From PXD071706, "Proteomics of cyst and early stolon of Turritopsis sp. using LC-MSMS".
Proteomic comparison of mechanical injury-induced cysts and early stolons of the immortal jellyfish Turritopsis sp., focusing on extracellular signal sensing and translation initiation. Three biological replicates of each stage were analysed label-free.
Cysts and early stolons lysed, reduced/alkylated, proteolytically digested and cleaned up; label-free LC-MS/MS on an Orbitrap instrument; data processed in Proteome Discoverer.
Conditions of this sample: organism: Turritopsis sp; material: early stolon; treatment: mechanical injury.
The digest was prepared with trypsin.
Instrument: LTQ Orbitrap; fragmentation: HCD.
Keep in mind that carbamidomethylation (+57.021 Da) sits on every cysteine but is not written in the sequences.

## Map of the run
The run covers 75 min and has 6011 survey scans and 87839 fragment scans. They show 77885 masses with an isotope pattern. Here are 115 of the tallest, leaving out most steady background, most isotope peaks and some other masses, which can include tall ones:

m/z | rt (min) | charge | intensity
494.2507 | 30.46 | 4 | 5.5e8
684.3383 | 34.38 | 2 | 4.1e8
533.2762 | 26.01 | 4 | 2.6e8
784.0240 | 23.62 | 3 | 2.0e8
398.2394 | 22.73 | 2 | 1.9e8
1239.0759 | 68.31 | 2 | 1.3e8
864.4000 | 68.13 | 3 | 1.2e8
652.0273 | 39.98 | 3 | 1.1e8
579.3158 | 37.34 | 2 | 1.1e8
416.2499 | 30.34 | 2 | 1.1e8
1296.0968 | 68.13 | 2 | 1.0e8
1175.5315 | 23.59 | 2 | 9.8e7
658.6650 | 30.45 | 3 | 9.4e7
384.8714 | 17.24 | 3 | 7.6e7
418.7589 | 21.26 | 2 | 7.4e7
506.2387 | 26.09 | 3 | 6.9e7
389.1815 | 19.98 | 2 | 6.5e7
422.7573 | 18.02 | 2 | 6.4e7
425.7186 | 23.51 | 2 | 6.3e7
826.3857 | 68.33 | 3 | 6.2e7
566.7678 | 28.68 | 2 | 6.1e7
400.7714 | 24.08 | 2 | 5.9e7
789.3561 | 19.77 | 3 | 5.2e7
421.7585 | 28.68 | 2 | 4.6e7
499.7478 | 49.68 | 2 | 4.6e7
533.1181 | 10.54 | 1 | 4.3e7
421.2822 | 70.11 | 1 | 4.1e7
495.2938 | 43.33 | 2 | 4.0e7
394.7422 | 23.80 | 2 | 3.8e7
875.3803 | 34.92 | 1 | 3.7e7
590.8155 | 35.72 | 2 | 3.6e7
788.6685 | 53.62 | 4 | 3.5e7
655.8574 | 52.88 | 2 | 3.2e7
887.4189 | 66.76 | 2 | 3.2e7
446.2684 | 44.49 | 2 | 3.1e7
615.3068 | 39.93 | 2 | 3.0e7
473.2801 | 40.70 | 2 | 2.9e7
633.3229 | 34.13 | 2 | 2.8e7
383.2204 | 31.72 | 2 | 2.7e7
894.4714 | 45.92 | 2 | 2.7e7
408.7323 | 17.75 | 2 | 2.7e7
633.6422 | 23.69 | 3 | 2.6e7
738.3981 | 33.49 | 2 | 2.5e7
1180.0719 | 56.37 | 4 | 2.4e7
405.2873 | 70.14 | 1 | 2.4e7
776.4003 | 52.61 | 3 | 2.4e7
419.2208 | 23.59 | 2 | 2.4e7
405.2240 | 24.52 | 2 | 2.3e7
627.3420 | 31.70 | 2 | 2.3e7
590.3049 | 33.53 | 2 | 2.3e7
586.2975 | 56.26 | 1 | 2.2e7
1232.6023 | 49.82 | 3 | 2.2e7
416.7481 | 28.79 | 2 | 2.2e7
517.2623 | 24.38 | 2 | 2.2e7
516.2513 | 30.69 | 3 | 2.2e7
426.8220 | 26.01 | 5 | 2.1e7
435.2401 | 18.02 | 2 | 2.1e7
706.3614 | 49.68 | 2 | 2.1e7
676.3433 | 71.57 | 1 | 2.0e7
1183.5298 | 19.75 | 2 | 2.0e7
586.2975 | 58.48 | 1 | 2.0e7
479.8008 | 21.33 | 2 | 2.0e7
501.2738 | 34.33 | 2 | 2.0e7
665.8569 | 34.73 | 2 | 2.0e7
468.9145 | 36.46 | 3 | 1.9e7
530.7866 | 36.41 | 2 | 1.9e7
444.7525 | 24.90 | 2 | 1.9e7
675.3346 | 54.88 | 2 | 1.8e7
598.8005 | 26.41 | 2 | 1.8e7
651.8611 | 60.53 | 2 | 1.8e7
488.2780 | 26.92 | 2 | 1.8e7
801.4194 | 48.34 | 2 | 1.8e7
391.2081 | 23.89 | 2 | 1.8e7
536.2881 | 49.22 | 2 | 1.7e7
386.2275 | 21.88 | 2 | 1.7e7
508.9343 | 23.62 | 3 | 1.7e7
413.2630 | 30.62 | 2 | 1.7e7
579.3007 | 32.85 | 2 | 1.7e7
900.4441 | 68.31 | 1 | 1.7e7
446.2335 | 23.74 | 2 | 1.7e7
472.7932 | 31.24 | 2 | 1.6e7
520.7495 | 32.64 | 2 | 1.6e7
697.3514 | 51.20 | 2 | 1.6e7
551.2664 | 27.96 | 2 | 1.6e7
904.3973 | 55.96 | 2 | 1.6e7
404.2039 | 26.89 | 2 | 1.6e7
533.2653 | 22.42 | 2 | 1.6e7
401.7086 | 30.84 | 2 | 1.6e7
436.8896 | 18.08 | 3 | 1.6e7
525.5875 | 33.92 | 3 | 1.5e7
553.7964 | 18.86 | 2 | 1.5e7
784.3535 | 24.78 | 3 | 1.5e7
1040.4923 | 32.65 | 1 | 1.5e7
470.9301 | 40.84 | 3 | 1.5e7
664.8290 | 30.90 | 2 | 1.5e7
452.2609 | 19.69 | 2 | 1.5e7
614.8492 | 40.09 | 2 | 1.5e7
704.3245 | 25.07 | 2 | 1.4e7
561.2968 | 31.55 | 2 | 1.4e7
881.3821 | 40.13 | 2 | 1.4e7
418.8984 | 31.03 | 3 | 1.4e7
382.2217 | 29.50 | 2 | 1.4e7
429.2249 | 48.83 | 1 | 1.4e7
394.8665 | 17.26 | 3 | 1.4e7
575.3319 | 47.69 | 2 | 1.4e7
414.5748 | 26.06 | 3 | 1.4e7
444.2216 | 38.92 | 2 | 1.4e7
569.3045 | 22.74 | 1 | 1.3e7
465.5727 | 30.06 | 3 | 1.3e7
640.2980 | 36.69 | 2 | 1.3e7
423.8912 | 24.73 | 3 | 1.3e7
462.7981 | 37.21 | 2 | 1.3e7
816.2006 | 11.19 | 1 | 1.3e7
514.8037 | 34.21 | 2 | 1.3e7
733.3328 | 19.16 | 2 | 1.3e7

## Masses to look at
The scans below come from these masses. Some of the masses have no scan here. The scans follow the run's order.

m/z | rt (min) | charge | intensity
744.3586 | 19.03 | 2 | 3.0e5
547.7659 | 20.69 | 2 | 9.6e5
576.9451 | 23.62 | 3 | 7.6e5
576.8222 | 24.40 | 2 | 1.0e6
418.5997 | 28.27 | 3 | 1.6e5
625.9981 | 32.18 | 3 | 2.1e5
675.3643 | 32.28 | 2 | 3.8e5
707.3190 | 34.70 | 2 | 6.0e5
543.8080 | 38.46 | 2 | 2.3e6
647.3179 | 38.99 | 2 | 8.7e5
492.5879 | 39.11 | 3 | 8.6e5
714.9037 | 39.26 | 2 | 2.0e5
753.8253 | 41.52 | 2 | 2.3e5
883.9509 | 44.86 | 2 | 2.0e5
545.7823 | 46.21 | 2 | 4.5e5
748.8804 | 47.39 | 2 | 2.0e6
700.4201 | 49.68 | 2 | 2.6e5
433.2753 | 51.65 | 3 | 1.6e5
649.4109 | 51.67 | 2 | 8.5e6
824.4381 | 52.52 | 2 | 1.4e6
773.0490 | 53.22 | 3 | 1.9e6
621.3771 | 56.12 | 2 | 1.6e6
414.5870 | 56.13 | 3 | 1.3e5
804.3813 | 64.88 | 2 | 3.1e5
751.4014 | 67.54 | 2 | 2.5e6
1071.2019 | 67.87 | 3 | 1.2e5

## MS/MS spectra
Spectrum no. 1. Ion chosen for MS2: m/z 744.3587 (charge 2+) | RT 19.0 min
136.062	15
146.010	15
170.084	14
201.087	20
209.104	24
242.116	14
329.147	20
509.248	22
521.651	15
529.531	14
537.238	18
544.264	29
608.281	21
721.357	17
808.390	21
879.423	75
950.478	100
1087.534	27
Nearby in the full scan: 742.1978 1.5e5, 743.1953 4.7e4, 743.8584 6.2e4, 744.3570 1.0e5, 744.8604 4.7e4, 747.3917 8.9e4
Fragment annotation:
y_5+: 608.28
y_6+ +L: 721.36
y_7+ +S: 808.39
b_8+: 879.42
Best match: TDSDFLSLSWMGK selected as M+1
Confidence: 45%
Runners-up: other, 55%

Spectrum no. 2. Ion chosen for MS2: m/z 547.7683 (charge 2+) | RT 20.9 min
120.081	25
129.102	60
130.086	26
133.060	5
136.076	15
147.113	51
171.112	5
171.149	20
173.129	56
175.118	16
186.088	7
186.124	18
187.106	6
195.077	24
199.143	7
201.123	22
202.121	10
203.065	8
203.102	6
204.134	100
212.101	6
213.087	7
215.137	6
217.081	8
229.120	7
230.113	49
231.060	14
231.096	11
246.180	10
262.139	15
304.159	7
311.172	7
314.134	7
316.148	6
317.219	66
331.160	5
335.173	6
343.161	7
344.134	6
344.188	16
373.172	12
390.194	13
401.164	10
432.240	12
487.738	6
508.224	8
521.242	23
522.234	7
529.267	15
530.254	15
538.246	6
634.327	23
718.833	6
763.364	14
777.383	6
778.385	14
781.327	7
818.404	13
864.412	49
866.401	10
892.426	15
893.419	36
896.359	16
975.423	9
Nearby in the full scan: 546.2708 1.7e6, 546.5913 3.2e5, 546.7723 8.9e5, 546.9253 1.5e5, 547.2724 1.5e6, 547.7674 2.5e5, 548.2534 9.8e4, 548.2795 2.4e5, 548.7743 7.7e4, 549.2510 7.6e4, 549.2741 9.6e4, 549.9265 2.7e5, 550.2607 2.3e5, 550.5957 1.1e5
Fragment annotation:
y_1+ +K: 147.11
y_2+ +D: 262.14
y_3+ +Q: 390.19
y_4+ +M: 521.24
y_5+ +L: 634.33
y_6+ +E: 763.36
y_7+ +T: 864.41
b_2+ +TQ: 230.11
b_3+ +T: 331.16
y_1-H2O+: 129.10
y_1-NH3+: 130.09
y_3-NH3+: 373.17
y_8-H2O++: 487.74
b_2-H2O+: 212.10
b_2-NH3+: 213.09
b_3-NH3+: 314.13
a_2+: 202.12
Best match: TQTELMQDK selected as M+1
Confidence: 99%

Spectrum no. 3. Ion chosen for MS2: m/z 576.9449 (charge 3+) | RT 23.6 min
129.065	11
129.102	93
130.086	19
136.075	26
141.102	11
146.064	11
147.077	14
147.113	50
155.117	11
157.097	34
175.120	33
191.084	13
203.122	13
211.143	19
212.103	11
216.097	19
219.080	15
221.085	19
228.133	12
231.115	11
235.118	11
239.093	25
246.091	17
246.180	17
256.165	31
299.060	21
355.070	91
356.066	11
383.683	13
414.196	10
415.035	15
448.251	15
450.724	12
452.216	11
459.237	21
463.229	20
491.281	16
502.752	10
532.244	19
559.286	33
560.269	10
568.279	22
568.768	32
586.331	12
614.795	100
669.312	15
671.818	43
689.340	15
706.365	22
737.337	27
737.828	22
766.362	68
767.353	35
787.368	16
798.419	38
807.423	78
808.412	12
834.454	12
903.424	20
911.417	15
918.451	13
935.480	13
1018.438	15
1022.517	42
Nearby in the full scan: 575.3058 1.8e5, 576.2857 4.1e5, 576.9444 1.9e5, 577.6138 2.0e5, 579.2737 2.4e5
Fragment annotation: none made
Best match: unassigned

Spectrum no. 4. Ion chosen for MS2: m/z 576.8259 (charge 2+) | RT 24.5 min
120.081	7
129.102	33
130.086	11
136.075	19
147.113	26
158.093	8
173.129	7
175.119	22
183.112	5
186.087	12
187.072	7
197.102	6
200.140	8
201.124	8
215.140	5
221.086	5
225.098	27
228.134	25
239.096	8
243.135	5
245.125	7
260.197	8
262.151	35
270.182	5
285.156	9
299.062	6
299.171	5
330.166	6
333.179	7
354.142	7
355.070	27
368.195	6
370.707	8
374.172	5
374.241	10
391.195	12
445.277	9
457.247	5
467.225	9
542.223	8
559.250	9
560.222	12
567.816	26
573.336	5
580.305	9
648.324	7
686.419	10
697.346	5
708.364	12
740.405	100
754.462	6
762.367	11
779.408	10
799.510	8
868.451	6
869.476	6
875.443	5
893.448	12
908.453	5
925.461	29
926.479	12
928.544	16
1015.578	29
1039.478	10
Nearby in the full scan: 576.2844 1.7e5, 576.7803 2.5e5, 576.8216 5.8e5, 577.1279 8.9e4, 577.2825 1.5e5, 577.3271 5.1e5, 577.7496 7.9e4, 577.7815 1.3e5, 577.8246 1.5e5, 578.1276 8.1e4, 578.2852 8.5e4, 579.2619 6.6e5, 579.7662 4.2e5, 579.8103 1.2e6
Fragment annotation: none made
Best match: unknown

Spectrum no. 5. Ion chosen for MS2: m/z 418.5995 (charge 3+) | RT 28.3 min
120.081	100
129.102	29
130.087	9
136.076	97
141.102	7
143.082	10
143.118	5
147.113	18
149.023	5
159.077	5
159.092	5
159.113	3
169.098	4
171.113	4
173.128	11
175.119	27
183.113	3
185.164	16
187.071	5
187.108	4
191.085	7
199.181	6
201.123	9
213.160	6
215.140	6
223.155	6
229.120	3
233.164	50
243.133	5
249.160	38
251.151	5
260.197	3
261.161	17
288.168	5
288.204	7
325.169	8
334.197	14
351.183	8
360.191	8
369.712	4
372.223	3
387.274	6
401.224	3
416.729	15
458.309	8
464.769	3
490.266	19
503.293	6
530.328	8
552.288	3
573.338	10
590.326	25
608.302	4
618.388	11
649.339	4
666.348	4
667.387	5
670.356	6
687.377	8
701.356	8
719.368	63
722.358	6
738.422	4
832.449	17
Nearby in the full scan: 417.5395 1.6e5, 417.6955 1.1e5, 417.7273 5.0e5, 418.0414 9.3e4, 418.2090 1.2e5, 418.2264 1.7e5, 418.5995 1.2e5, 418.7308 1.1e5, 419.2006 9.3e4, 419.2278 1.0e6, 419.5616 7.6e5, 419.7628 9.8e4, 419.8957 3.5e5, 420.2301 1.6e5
Fragment annotation:
y_1+ +K: 147.11
y_3++ +VA: 159.11
y_5++ +PS: 251.15
y_9++: 464.77
b_2+ +VL: 213.16
y_1-H2O+: 129.10
y_1-NH3+: 130.09
y_2-NH3+: 201.12
a_2+: 185.16
Best match: VLIVAEKPSVAK
Confidence: 25%
Runners-up: other, 75%

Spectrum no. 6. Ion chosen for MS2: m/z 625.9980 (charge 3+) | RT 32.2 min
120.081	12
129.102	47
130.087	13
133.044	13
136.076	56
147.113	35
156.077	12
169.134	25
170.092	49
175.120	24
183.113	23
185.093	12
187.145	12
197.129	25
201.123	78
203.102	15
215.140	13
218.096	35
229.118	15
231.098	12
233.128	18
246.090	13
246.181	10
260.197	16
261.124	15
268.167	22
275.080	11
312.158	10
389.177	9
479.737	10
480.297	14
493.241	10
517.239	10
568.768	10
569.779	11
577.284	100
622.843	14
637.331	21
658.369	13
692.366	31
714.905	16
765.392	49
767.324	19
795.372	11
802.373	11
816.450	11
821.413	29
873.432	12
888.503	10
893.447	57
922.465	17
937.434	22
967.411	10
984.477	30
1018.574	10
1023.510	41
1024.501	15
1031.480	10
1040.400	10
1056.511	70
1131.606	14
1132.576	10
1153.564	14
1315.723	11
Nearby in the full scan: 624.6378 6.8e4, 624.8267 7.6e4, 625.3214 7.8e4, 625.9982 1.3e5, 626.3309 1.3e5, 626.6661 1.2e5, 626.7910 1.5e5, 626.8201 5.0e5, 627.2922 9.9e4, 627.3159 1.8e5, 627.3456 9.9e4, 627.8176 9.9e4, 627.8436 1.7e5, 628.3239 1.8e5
Fragment annotation:
y_1+ +K: 147.11
y_2+ +V: 246.18
y_4+ +HP: 480.30
y_8+: 888.50
y_10+ +NE: 1131.61
y_11++ +L: 622.84
y_12+ +A: 1315.72
y_12++: 658.37
y_13++ +I: 714.91
b_2+ +NM: 246.09
y_1-H2O+: 129.10
y_1-NH3+: 130.09
a_2+: 218.10
Best match: NMTTIALNEGTLHHPVK
Confidence: 90%

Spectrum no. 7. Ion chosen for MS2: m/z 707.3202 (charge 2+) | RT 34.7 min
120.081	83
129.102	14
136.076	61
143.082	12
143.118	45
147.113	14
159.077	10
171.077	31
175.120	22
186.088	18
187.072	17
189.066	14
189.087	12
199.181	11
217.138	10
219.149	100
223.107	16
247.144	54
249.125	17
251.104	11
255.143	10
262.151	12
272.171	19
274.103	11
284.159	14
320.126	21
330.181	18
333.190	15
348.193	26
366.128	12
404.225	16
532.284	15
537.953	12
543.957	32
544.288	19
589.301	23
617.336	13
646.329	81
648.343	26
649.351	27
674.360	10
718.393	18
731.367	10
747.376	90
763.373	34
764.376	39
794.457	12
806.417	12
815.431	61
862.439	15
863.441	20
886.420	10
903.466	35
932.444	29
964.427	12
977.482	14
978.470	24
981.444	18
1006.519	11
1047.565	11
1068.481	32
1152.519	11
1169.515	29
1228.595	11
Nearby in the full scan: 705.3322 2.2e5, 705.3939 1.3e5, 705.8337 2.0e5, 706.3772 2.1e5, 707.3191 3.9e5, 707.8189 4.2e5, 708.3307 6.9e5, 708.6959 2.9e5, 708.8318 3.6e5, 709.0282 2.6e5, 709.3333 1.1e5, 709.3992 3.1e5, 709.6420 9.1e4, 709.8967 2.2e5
Fragment annotation:
y_1+ +R: 175.12
y_2+ +P: 272.17
y_6+: 648.34
y_7+ +D: 763.37
y_8+ +V: 862.44
y_9+ +D: 977.48
b_2+ +AD: 187.07
b_3+ +S: 274.10
y_2-NH3+: 255.14
a_2+: 159.08
Y immonium: 136.08
Best match: ADSYDVDGGYVPR
Confidence: 99%

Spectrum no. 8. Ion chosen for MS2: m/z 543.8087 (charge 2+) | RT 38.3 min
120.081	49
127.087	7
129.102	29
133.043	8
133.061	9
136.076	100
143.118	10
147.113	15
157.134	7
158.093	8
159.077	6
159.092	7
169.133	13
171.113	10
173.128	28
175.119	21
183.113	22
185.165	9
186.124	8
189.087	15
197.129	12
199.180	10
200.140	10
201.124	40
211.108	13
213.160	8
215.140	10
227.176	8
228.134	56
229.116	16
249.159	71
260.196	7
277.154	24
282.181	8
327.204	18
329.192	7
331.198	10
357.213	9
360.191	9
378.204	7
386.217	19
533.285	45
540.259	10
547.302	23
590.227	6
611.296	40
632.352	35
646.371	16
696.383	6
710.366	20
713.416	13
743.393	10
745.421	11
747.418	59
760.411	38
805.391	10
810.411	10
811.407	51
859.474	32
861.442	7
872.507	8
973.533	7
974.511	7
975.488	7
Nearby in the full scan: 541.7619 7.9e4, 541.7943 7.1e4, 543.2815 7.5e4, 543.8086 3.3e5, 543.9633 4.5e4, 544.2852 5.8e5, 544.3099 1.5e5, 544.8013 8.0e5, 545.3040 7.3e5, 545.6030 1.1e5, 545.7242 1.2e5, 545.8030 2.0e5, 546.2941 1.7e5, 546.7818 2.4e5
Fragment annotation:
y_1+ +R: 175.12
y_3+ +PG: 329.19
y_4+ +G: 386.22
y_5+ +F: 533.29
y_6+ +V: 632.35
y_7+ +Q: 760.41
y_8+ +V: 859.47
y_9+ +N: 973.53
b_2+ +IN: 228.13
b_3+ +V: 327.20
y_1-NH3+: 158.09
y_7-NH3+: 743.39
b_2-NH3+: 211.11
a_2+: 200.14
F immonium: 120.08
Best match: INVQVFGPGR
Confidence: 99%

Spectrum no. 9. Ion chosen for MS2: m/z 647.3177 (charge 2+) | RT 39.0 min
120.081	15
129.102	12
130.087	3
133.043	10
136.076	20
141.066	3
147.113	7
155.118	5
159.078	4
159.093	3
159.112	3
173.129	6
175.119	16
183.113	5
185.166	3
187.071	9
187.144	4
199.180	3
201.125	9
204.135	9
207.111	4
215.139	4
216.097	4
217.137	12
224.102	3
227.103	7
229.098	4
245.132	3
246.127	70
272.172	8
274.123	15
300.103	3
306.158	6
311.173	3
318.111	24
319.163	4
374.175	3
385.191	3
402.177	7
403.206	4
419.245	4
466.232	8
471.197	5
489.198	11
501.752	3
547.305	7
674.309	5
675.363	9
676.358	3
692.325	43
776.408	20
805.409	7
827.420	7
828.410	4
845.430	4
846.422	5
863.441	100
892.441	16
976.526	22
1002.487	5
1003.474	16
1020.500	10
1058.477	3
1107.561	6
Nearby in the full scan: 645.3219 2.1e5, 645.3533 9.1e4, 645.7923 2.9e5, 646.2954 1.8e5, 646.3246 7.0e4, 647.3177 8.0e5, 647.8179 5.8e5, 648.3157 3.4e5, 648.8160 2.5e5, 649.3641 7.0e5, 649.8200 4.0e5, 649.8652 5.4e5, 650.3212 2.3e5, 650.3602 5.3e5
Fragment annotation:
y_1+ +R: 175.12
y_2+ +M: 306.16
y_3+ +L: 419.25
y_4+ +Q: 547.31
y_5+ +Q: 675.36
y_6+ +T: 776.41
y_7+ +S: 863.44
y_8+ +I: 976.53
y_9+ +M: 1107.56
b_2+ +AD: 187.07
b_3+ +M: 318.11
y_7-H2O+: 845.43
y_7-NH3+: 846.42
b_3-H2O+: 300.10
a_2+: 159.08
Best match: ADMISTQQLMR
Confidence: 99%

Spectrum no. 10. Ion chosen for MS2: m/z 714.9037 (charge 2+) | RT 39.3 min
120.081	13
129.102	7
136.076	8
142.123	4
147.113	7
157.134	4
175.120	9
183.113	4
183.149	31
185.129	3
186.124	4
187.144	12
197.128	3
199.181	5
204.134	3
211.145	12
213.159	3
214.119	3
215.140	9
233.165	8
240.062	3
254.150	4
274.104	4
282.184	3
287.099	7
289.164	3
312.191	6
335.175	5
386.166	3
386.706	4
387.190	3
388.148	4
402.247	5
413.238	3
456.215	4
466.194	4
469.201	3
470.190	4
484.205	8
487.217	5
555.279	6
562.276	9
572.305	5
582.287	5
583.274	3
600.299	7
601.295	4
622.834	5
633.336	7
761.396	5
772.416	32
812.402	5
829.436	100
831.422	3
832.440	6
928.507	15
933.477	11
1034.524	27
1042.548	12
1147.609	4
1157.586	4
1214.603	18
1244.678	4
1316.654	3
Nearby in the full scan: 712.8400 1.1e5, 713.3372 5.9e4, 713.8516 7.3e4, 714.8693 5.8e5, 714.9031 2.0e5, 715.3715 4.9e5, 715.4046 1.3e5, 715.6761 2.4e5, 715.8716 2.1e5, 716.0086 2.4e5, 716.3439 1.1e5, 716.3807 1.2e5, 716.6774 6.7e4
Fragment annotation:
y_1+ +K: 147.11
y_2+ +G: 204.13
y_3+ +M: 335.18
y_6+ +GLQ: 633.34
y_7+ +Q: 761.40
y_8+ +A: 832.44
y_9+ +T: 933.48
y_10+ +T: 1034.52
y_11+ +I: 1147.61
y_12+ +P: 1244.68
y_12++: 622.83
b_2+ +LA: 185.13
b_3+ +P: 282.18
y_1-H2O+: 129.10
y_2-H2O+: 186.12
a_2+: 157.13
Best match: LAPITTAQGLQMGK
Confidence: 99%

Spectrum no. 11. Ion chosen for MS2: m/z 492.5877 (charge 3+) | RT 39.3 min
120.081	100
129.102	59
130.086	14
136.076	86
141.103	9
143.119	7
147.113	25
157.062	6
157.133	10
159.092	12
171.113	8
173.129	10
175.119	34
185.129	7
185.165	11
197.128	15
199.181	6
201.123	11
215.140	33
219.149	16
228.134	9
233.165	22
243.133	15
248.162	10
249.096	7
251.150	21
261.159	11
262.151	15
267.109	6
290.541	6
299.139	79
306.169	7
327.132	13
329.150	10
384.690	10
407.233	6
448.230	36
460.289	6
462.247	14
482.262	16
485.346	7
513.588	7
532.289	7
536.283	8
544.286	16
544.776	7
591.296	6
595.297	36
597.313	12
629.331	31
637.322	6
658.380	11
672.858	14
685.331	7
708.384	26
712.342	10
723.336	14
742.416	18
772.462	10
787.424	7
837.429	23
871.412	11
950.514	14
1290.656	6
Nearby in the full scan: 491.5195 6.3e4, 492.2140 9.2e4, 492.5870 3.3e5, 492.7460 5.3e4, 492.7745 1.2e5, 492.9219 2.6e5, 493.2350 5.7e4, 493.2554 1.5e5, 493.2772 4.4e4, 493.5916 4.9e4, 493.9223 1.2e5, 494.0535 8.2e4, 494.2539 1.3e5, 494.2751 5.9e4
Fragment annotation:
y_1+ +R: 175.12
y_2+ +S: 262.15
y_3+ +W: 448.23
y_4+ +F: 595.30
y_5+ +L: 708.38
y_6+ +E: 837.43
y_7+ +L: 950.51
y_8++ +H: 544.29
y_10++ +KE: 672.86
b_6++: 384.69
F immonium: 120.08
W immonium: 159.09
Best match: MKEHLELFWSR
Confidence: 99%

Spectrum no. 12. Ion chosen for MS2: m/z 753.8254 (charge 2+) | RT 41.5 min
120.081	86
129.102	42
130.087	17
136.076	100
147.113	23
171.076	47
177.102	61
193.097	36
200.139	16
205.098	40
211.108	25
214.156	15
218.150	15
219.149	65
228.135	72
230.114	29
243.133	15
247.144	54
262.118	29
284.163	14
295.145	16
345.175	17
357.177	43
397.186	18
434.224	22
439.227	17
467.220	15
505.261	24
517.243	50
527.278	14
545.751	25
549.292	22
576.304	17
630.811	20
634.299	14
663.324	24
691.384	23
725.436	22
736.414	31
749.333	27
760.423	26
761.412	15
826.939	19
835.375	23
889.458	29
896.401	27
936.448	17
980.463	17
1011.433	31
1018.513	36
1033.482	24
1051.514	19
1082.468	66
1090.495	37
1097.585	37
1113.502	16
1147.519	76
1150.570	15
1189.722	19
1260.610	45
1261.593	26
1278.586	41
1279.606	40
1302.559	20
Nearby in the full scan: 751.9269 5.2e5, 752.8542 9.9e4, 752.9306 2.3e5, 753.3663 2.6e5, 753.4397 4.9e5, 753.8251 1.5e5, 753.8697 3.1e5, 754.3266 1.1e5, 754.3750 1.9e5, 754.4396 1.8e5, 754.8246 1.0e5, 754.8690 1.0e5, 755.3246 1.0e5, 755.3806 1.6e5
Fragment annotation:
y_1+ +K: 147.11
y_2+ +A: 218.15
y_6+: 634.30
y_7+ +D: 749.33
y_8+ +F: 896.40
y_9+ +D: 1011.43
y_10+ +A: 1082.47
y_12+ +GY: 1302.56
b_2+ +GF: 205.10
b_3+ +G: 262.12
y_1-H2O+: 129.10
y_1-NH3+: 130.09
y_2-H2O+: 200.14
a_2+: 177.10
F immonium: 120.08
Y immonium: 136.08
Best match: GFGYADFDSAEEAK
Confidence: 99%

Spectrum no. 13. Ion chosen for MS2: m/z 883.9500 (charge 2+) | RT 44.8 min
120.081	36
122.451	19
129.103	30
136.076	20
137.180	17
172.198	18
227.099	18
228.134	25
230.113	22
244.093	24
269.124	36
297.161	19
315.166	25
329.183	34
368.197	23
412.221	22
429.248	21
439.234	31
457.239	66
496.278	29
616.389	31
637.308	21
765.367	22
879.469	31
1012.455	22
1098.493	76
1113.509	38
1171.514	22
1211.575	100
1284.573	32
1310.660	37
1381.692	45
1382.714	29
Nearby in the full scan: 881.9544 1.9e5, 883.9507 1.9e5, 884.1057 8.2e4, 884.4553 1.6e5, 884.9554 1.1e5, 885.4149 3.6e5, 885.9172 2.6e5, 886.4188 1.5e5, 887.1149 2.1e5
Fragment annotation:
y_4+: 496.28
y_10+: 1098.49
y_11+ +I: 1211.58
y_12+ +V: 1310.66
y_13+ +A: 1381.69
b_3+ +GAV: 228.13
b_4+ +S: 315.17
b_6+ +AA: 457.24
y_1-H2O+: 129.10
b_5-H2O+: 368.20
b_6-H2O+: 439.23
a_6+: 429.25
internal SAA: 230.11
internal AVSA: 329.18
Y immonium: 136.08
Best match: GAVSAAVISEEDAASYVK
Confidence: 90%

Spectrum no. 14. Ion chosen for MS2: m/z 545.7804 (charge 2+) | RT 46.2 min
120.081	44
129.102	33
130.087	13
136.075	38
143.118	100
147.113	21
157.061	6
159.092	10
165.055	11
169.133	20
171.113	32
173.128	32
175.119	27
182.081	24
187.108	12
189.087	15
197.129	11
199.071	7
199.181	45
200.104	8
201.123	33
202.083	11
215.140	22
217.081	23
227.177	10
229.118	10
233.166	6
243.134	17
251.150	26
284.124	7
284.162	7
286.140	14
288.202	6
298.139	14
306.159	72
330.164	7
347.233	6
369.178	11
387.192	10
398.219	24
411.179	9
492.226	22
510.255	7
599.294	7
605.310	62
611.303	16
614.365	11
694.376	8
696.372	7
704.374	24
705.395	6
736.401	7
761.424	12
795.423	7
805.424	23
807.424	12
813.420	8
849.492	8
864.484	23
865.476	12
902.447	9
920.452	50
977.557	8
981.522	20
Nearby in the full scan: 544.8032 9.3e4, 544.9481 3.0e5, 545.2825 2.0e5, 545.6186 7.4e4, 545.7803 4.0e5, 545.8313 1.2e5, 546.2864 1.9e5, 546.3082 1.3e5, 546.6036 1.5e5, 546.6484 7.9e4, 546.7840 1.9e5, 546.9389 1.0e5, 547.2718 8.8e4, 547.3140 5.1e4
Fragment annotation:
y_1+ +R: 175.12
y_2+ +M: 306.16
y_4+ +AD: 492.23
y_5+ +L: 605.31
y_6+ +V: 704.37
y_7+ +T: 805.42
y_8+ +D: 920.45
b_2+ +GI: 171.11
b_3+ +D: 286.14
b_4+ +T: 387.19
y_8-H2O+: 902.45
b_4-H2O+: 369.18
a_2+: 143.12
internal IDT: 330.16
Best match: GIDTVLADMR
Confidence: 99%

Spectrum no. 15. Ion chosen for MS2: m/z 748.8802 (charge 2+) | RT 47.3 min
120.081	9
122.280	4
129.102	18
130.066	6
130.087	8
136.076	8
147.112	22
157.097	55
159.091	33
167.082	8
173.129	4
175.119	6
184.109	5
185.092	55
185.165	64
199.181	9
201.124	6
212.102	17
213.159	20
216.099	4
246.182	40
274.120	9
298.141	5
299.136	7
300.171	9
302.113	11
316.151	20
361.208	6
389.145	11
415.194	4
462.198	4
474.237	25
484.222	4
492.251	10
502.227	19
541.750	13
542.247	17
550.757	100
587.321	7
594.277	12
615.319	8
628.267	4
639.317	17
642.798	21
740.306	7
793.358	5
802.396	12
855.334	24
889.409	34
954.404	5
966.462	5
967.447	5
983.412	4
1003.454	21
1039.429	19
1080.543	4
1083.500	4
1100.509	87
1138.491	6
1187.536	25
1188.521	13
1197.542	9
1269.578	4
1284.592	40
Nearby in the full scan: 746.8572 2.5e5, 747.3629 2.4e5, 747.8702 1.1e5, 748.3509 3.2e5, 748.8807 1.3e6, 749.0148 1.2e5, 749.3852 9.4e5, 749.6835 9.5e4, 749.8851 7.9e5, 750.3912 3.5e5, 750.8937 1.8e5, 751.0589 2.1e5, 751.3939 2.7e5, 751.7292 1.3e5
Fragment annotation:
y_1+ +K: 147.11
y_2+ +V: 246.18
y_3+ +D: 361.21
y_4+ +M: 492.25
y_5+ +F: 639.32
y_7+ +SY: 889.41
y_8+ +N: 1003.45
y_8++: 502.23
y_9+ +P: 1100.51
y_9++: 550.76
y_10+ +S: 1187.54
y_10++: 594.28
y_11+ +P: 1284.59
y_11++: 642.80
b_2+ +LV: 213.16
y_1-H2O+: 129.10
y_1-NH3+: 130.09
y_4-H2O+: 474.24
y_9-H2O++: 541.75
y_9-NH3++: 542.25
a_2+: 185.17
internal PS-CO: 157.10
internal PS-H2O: 167.08
internal PN-CO: 184.11
internal PS: 185.09
internal PN: 212.10
internal SPN: 299.14
internal PNSY: 462.20
internal PNSYFM: 740.31
F immonium: 120.08
Y immonium: 136.08
Best match: LVPSPNSYFMDVK
Confidence: 99%

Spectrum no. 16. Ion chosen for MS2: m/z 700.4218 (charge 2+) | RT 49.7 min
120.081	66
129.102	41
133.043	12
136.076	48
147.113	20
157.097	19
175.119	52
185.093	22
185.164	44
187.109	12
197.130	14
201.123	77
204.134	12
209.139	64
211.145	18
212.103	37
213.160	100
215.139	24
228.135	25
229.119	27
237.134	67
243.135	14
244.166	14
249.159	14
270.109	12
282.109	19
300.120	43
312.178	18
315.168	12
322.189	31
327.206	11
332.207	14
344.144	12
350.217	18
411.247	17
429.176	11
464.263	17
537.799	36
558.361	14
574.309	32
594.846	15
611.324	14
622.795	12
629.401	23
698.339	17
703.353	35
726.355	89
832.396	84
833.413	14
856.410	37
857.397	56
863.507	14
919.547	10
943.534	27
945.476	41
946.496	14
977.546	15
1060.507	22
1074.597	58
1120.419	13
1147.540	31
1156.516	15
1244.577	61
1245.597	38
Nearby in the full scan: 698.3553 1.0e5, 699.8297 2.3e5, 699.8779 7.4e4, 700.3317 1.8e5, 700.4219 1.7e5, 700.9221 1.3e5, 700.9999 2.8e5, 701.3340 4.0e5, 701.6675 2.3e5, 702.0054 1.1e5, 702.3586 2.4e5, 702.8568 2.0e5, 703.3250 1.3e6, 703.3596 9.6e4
Fragment annotation:
y_1+ +K: 147.11
y_2+ +G: 204.13
y_6+: 558.36
y_7+ +A: 629.40
y_9+ +YA: 863.51
y_10+ +N: 977.55
y_11+ +P: 1074.60
y_11++: 537.80
b_2+ +VL: 213.16
y_1-H2O+: 129.10
y_2-NH3+: 187.11
a_2+: 185.16
Y immonium: 136.08
Best match: VLIPNYAAGAIIGK
Confidence: 98%
Looks chimeric with: HVINFDMPSDIEEYVHR [z=3] - y_1+ 175.12, b_2+ 237.13, y_2+ 312.18, b_3+ 350.22, y_3+ 411.25, b_4+ 464.26, y_4+ 574.31, y_5+ 703.35, b_6+ 726.36, y_6+ 832.40, b_7+ 857.40, y_7+ 945.48, y_8+ 1060.51, y_9+ 1147.54, b_10+ 1156.52

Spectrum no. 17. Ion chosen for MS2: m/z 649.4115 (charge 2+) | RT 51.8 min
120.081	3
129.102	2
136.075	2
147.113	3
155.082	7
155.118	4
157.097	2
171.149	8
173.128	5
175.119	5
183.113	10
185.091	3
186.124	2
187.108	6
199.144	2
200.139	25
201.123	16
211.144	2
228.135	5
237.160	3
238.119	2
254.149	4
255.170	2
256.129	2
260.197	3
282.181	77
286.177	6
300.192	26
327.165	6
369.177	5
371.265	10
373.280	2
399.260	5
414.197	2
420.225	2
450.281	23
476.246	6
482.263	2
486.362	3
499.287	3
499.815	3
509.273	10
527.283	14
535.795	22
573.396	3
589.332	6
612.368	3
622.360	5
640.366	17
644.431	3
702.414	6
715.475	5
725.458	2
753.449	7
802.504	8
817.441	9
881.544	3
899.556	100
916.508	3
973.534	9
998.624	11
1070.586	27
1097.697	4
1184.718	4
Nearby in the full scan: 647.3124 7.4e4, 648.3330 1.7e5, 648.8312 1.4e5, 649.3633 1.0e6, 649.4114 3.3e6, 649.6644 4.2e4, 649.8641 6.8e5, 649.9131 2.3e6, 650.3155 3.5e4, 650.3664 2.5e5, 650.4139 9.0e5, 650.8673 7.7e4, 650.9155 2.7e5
Fragment annotation:
y_1+ +K: 147.11
y_2+ +I: 260.20
y_3+ +I: 373.28
y_4+ +L: 486.36
y_5+ +S: 573.40
y_6+ +A: 644.43
y_7+ +A: 715.48
y_8+ +S: 802.50
y_9+ +P: 899.56
y_9++: 450.28
y_10+ +V: 998.62
y_10++: 499.82
y_11+ +V: 1097.70
y_12+ +S: 1184.72
b_2+ +IS: 201.12
b_3+ +V: 300.19
b_4+ +V: 399.26
y_1-H2O+: 129.10
y_9-H2O+: 881.54
b_2-H2O+: 183.11
b_3-H2O+: 282.18
a_2+: 173.13
a_4+: 371.27
internal PS-CO: 157.10
internal VV-CO: 171.15
internal PS: 185.09
internal SV: 187.11
internal VV: 199.14
internal PSA-H2O: 238.12
internal PSA: 256.13
internal SVV: 286.18
internal PSAA: 327.17
internal PSAAS: 414.20
internal PSAASL: 527.28
Best match: ISVVPSAASLIIK
Confidence: 99%

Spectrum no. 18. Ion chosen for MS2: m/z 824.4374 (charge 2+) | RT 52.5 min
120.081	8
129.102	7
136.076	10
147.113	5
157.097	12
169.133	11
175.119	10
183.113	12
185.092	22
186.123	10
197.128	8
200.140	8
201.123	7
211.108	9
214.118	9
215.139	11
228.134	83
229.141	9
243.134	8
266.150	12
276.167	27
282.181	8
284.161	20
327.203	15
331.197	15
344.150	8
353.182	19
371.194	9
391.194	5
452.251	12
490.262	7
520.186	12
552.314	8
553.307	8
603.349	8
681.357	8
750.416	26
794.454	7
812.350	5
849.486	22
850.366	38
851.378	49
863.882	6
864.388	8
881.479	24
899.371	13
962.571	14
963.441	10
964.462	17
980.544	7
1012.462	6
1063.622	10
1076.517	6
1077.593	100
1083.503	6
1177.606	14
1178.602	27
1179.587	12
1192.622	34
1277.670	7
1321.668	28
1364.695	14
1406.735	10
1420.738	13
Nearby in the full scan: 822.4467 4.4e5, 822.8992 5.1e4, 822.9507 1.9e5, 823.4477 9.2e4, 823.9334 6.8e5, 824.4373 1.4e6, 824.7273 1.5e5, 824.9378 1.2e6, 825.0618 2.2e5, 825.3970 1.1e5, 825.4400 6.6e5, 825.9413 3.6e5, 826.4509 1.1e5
Fragment annotation:
y_1+ +R: 175.12
y_2+ +T: 276.17
y_4+ +YI: 552.31
y_5+ +E: 681.36
y_7+ +SL: 881.48
y_8+ +V: 980.54
y_9+ +P: 1077.59
y_10+ +D: 1192.62
y_11+ +E: 1321.67
y_12+ +V: 1420.74
b_2+ +LN: 228.13
b_3+ +V: 327.20
b_2-NH3+: 211.11
a_2+: 200.14
internal PVS-H2O: 266.15
internal PVS: 284.16
Y immonium: 136.08
Best match: LNVEDPVSLEYITR
Confidence: 99%

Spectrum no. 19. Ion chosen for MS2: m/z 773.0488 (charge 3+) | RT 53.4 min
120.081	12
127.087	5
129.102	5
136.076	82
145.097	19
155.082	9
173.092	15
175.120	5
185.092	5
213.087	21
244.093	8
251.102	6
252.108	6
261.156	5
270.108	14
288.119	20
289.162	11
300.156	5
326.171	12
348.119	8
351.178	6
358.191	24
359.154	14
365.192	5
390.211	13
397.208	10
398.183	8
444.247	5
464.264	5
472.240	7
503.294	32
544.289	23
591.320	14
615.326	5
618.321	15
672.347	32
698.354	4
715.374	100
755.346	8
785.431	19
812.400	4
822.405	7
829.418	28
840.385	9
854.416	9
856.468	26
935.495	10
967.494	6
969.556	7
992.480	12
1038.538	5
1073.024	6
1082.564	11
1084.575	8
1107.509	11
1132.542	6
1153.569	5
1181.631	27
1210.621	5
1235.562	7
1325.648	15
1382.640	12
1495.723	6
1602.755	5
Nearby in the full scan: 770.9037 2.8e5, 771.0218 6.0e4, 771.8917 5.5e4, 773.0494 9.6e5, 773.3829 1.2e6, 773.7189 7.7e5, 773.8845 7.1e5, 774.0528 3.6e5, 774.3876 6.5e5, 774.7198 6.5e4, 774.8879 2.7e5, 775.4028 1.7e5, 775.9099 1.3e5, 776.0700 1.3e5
Fragment annotation: none made
Best match: no reliable match

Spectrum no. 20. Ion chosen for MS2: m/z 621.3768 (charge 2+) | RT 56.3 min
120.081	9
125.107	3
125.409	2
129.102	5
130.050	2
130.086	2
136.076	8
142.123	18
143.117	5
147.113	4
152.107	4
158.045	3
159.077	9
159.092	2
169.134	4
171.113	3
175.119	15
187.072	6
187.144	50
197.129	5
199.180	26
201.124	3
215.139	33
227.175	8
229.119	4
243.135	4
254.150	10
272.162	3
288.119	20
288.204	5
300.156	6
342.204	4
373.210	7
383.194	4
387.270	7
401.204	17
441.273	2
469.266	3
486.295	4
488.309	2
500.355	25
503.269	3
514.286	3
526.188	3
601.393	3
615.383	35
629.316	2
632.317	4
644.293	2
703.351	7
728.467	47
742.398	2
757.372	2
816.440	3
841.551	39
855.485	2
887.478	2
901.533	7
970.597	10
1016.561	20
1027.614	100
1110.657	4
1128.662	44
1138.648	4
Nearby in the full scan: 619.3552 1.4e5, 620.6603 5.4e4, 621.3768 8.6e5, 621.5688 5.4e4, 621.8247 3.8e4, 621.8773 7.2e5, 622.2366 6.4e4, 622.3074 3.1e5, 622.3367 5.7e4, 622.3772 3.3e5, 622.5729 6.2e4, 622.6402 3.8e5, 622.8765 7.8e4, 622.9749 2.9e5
Fragment annotation:
y_1+ +R: 175.12
y_2+ +I: 288.20
y_3+ +V: 387.27
y_4+ +I: 500.36
y_5+ +D: 615.38
y_6+ +L: 728.47
y_7+ +L: 841.55
y_8+ +E: 970.60
y_9+ +G: 1027.61
y_10+ +T: 1128.66
b_2+ +IT: 215.14
b_3+ +G: 272.16
b_4+ +E: 401.20
b_5+ +L: 514.29
b_7+ +LD: 742.40
b_8+ +I: 855.49
y_10-H2O+: 1110.66
b_2-H2O+: 197.13
b_3-H2O+: 254.15
b_4-H2O+: 383.19
a_2+: 187.14
a_4+: 373.21
a_5+: 486.30
internal TG: 159.08
internal GE: 187.07
internal LL-CO: 199.18
internal LD-CO: 201.12
internal LL: 227.18
internal LD: 229.12
internal EL: 243.14
internal TGE: 288.12
internal GEL: 300.16
internal LLD: 342.20
internal LDIV: 441.27
Best match: ITGELLDIVIR
Confidence: 99%
Looks chimeric with: AVCMLSNTTAIAEAWAR [z=3] - b_2+ 171.11, y_4+ 503.27, y_5+ 632.32, y_6+ 703.35, y_7+ 816.44, y_8+ 887.48

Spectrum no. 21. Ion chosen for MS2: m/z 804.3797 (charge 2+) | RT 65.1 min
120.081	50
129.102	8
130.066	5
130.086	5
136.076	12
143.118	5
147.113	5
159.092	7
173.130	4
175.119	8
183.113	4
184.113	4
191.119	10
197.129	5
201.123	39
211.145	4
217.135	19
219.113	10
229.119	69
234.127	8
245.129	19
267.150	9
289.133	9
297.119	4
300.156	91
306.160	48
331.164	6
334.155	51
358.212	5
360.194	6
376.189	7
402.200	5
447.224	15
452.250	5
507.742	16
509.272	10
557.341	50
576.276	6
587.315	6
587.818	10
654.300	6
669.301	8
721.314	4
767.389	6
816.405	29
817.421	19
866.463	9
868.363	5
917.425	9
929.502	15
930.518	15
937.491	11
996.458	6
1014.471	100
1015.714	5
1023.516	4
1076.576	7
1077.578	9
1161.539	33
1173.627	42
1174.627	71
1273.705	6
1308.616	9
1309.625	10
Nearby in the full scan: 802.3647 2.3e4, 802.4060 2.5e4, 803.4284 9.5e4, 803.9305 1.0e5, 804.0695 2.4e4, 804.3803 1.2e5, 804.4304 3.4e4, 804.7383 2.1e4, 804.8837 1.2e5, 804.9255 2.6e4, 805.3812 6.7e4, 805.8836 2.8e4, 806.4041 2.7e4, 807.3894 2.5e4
Fragment annotation:
y_1+ +K: 147.11
y_4+ +SAF: 452.25
y_5+ +G: 509.27
y_6+ +C: 669.30
y_8+ +TF: 917.43
y_9+ +P: 1014.47
y_9++: 507.74
y_10+ +F: 1161.54
y_11+ +F: 1308.62
b_2+ +DL: 229.12
b_3+ +A: 300.16
b_4+ +F: 447.22
y_1-H2O+: 129.10
y_1-NH3+: 130.09
y_9-H2O+: 996.46
a_2+: 201.12
internal AF-CO: 191.12
internal FP-CO: 217.14
internal AF: 219.11
internal FP: 245.13
F immonium: 120.08
y_11+ isotope: 1309.63
Best match: DLAFFPTFCGSAFK
Confidence: 99%

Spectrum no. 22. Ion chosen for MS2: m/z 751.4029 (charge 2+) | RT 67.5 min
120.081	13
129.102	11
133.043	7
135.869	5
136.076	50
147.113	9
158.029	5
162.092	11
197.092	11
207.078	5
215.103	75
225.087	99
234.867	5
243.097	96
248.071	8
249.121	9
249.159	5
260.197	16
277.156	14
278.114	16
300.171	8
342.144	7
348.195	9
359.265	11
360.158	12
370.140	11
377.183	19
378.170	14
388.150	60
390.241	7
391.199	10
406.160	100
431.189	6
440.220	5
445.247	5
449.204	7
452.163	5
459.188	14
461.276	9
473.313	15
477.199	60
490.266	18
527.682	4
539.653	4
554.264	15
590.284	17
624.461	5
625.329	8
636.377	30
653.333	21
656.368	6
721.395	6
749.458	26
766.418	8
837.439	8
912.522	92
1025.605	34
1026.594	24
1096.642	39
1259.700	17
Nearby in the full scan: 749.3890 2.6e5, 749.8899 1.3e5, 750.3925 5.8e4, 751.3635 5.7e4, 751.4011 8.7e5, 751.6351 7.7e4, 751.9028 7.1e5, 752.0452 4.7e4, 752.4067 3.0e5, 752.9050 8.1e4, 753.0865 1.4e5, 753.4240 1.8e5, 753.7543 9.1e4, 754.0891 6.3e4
Fragment annotation:
y_1+ +K: 147.11
y_2+ +L: 260.20
y_3+ +V: 359.27
y_4+ +N: 473.31
y_5+ +Y: 636.38
y_6+ +I: 749.46
y_7+ +Y: 912.52
y_8+ +I: 1025.61
y_9+ +A: 1096.64
y_10+ +Y: 1259.70
b_2+ +[+26.0157]-ES: 243.10
b_3+ +Y: 406.16
b_4+ +A: 477.20
b_5+ +I: 590.28
y_1-H2O+: 129.10
b_2-H2O+: 225.09
b_3-H2O+: 388.15
b_4-H2O+: 459.19
a_2+: 215.10
a_3+: 378.17
a_4+: 449.20
internal IY-CO: 249.16
internal IY: 277.16
internal YN: 278.11
internal YAI: 348.20
internal YNV: 377.18
internal IYI: 390.24
internal IYN: 391.20
internal YIY: 440.22
internal AIYI: 461.28
internal IYNV: 490.27
internal YIYN: 554.26
Y immonium: 136.08
Best match: [+26.0157]-ESYAIYIYNVLK
Confidence: 90%

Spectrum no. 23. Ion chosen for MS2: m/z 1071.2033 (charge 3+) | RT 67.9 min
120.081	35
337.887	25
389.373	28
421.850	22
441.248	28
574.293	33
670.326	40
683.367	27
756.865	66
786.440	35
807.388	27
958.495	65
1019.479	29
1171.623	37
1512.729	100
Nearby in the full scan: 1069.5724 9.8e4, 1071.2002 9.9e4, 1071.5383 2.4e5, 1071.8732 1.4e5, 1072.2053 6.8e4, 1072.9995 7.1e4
Fragment annotation:
y_5+: 574.29
y_7+ +VI: 786.44
y_9+ +GD: 958.50
y_11+ +NV: 1171.62
y_14+ +PED: 1512.73
y_14++: 756.87
y_15++ +T: 807.39
b_5+: 441.25
b_7+ +LE: 683.37
internal PIMNVD: 670.33
F immonium: 120.08
Best match: AGAQLLEPIMNVDVFTPEDNVGDVIGDLNR
Confidence: 90%

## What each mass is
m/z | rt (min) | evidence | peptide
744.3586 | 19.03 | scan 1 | TDSDFLSLSWMGK selected as M+1 (only a guess)
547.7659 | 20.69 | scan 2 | TQTELMQDK selected as M+1
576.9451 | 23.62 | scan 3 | unlabelled
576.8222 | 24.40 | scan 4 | unlabelled
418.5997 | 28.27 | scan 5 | VLIVAEKPSVAK (only a guess)
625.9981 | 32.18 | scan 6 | NMTTIALNEGTLHHPVK
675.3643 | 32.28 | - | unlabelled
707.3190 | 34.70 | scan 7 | ADSYDVDGGYVPR
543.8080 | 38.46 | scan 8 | INVQVFGPGR
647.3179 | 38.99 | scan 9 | ADMISTQQLMR
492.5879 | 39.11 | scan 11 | MKEHLELFWSR
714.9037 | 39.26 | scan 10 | LAPITTAQGLQMGK
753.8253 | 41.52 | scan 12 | GFGYADFDSAEEAK
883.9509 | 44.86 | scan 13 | GAVSAAVISEEDAASYVK
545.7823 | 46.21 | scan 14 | GIDTVLADMR
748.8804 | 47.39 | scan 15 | LVPSPNSYFMDVK
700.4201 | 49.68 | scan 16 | VLIPNYAAGAIIGK
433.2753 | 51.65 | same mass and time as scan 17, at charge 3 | ISVVPSAASLIIK
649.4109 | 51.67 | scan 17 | ISVVPSAASLIIK
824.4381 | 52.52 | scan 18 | LNVEDPVSLEYITR
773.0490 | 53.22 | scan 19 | unlabelled
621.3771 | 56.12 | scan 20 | ITGELLDIVIR
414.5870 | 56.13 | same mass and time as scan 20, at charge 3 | ITGELLDIVIR
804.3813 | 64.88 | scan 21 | DLAFFPTFCGSAFK
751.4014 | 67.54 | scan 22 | [+26.0157]-ESYAIYIYNVLK
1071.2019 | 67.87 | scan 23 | AGAQLLEPIMNVDVFTPEDNVGDVIGDLNR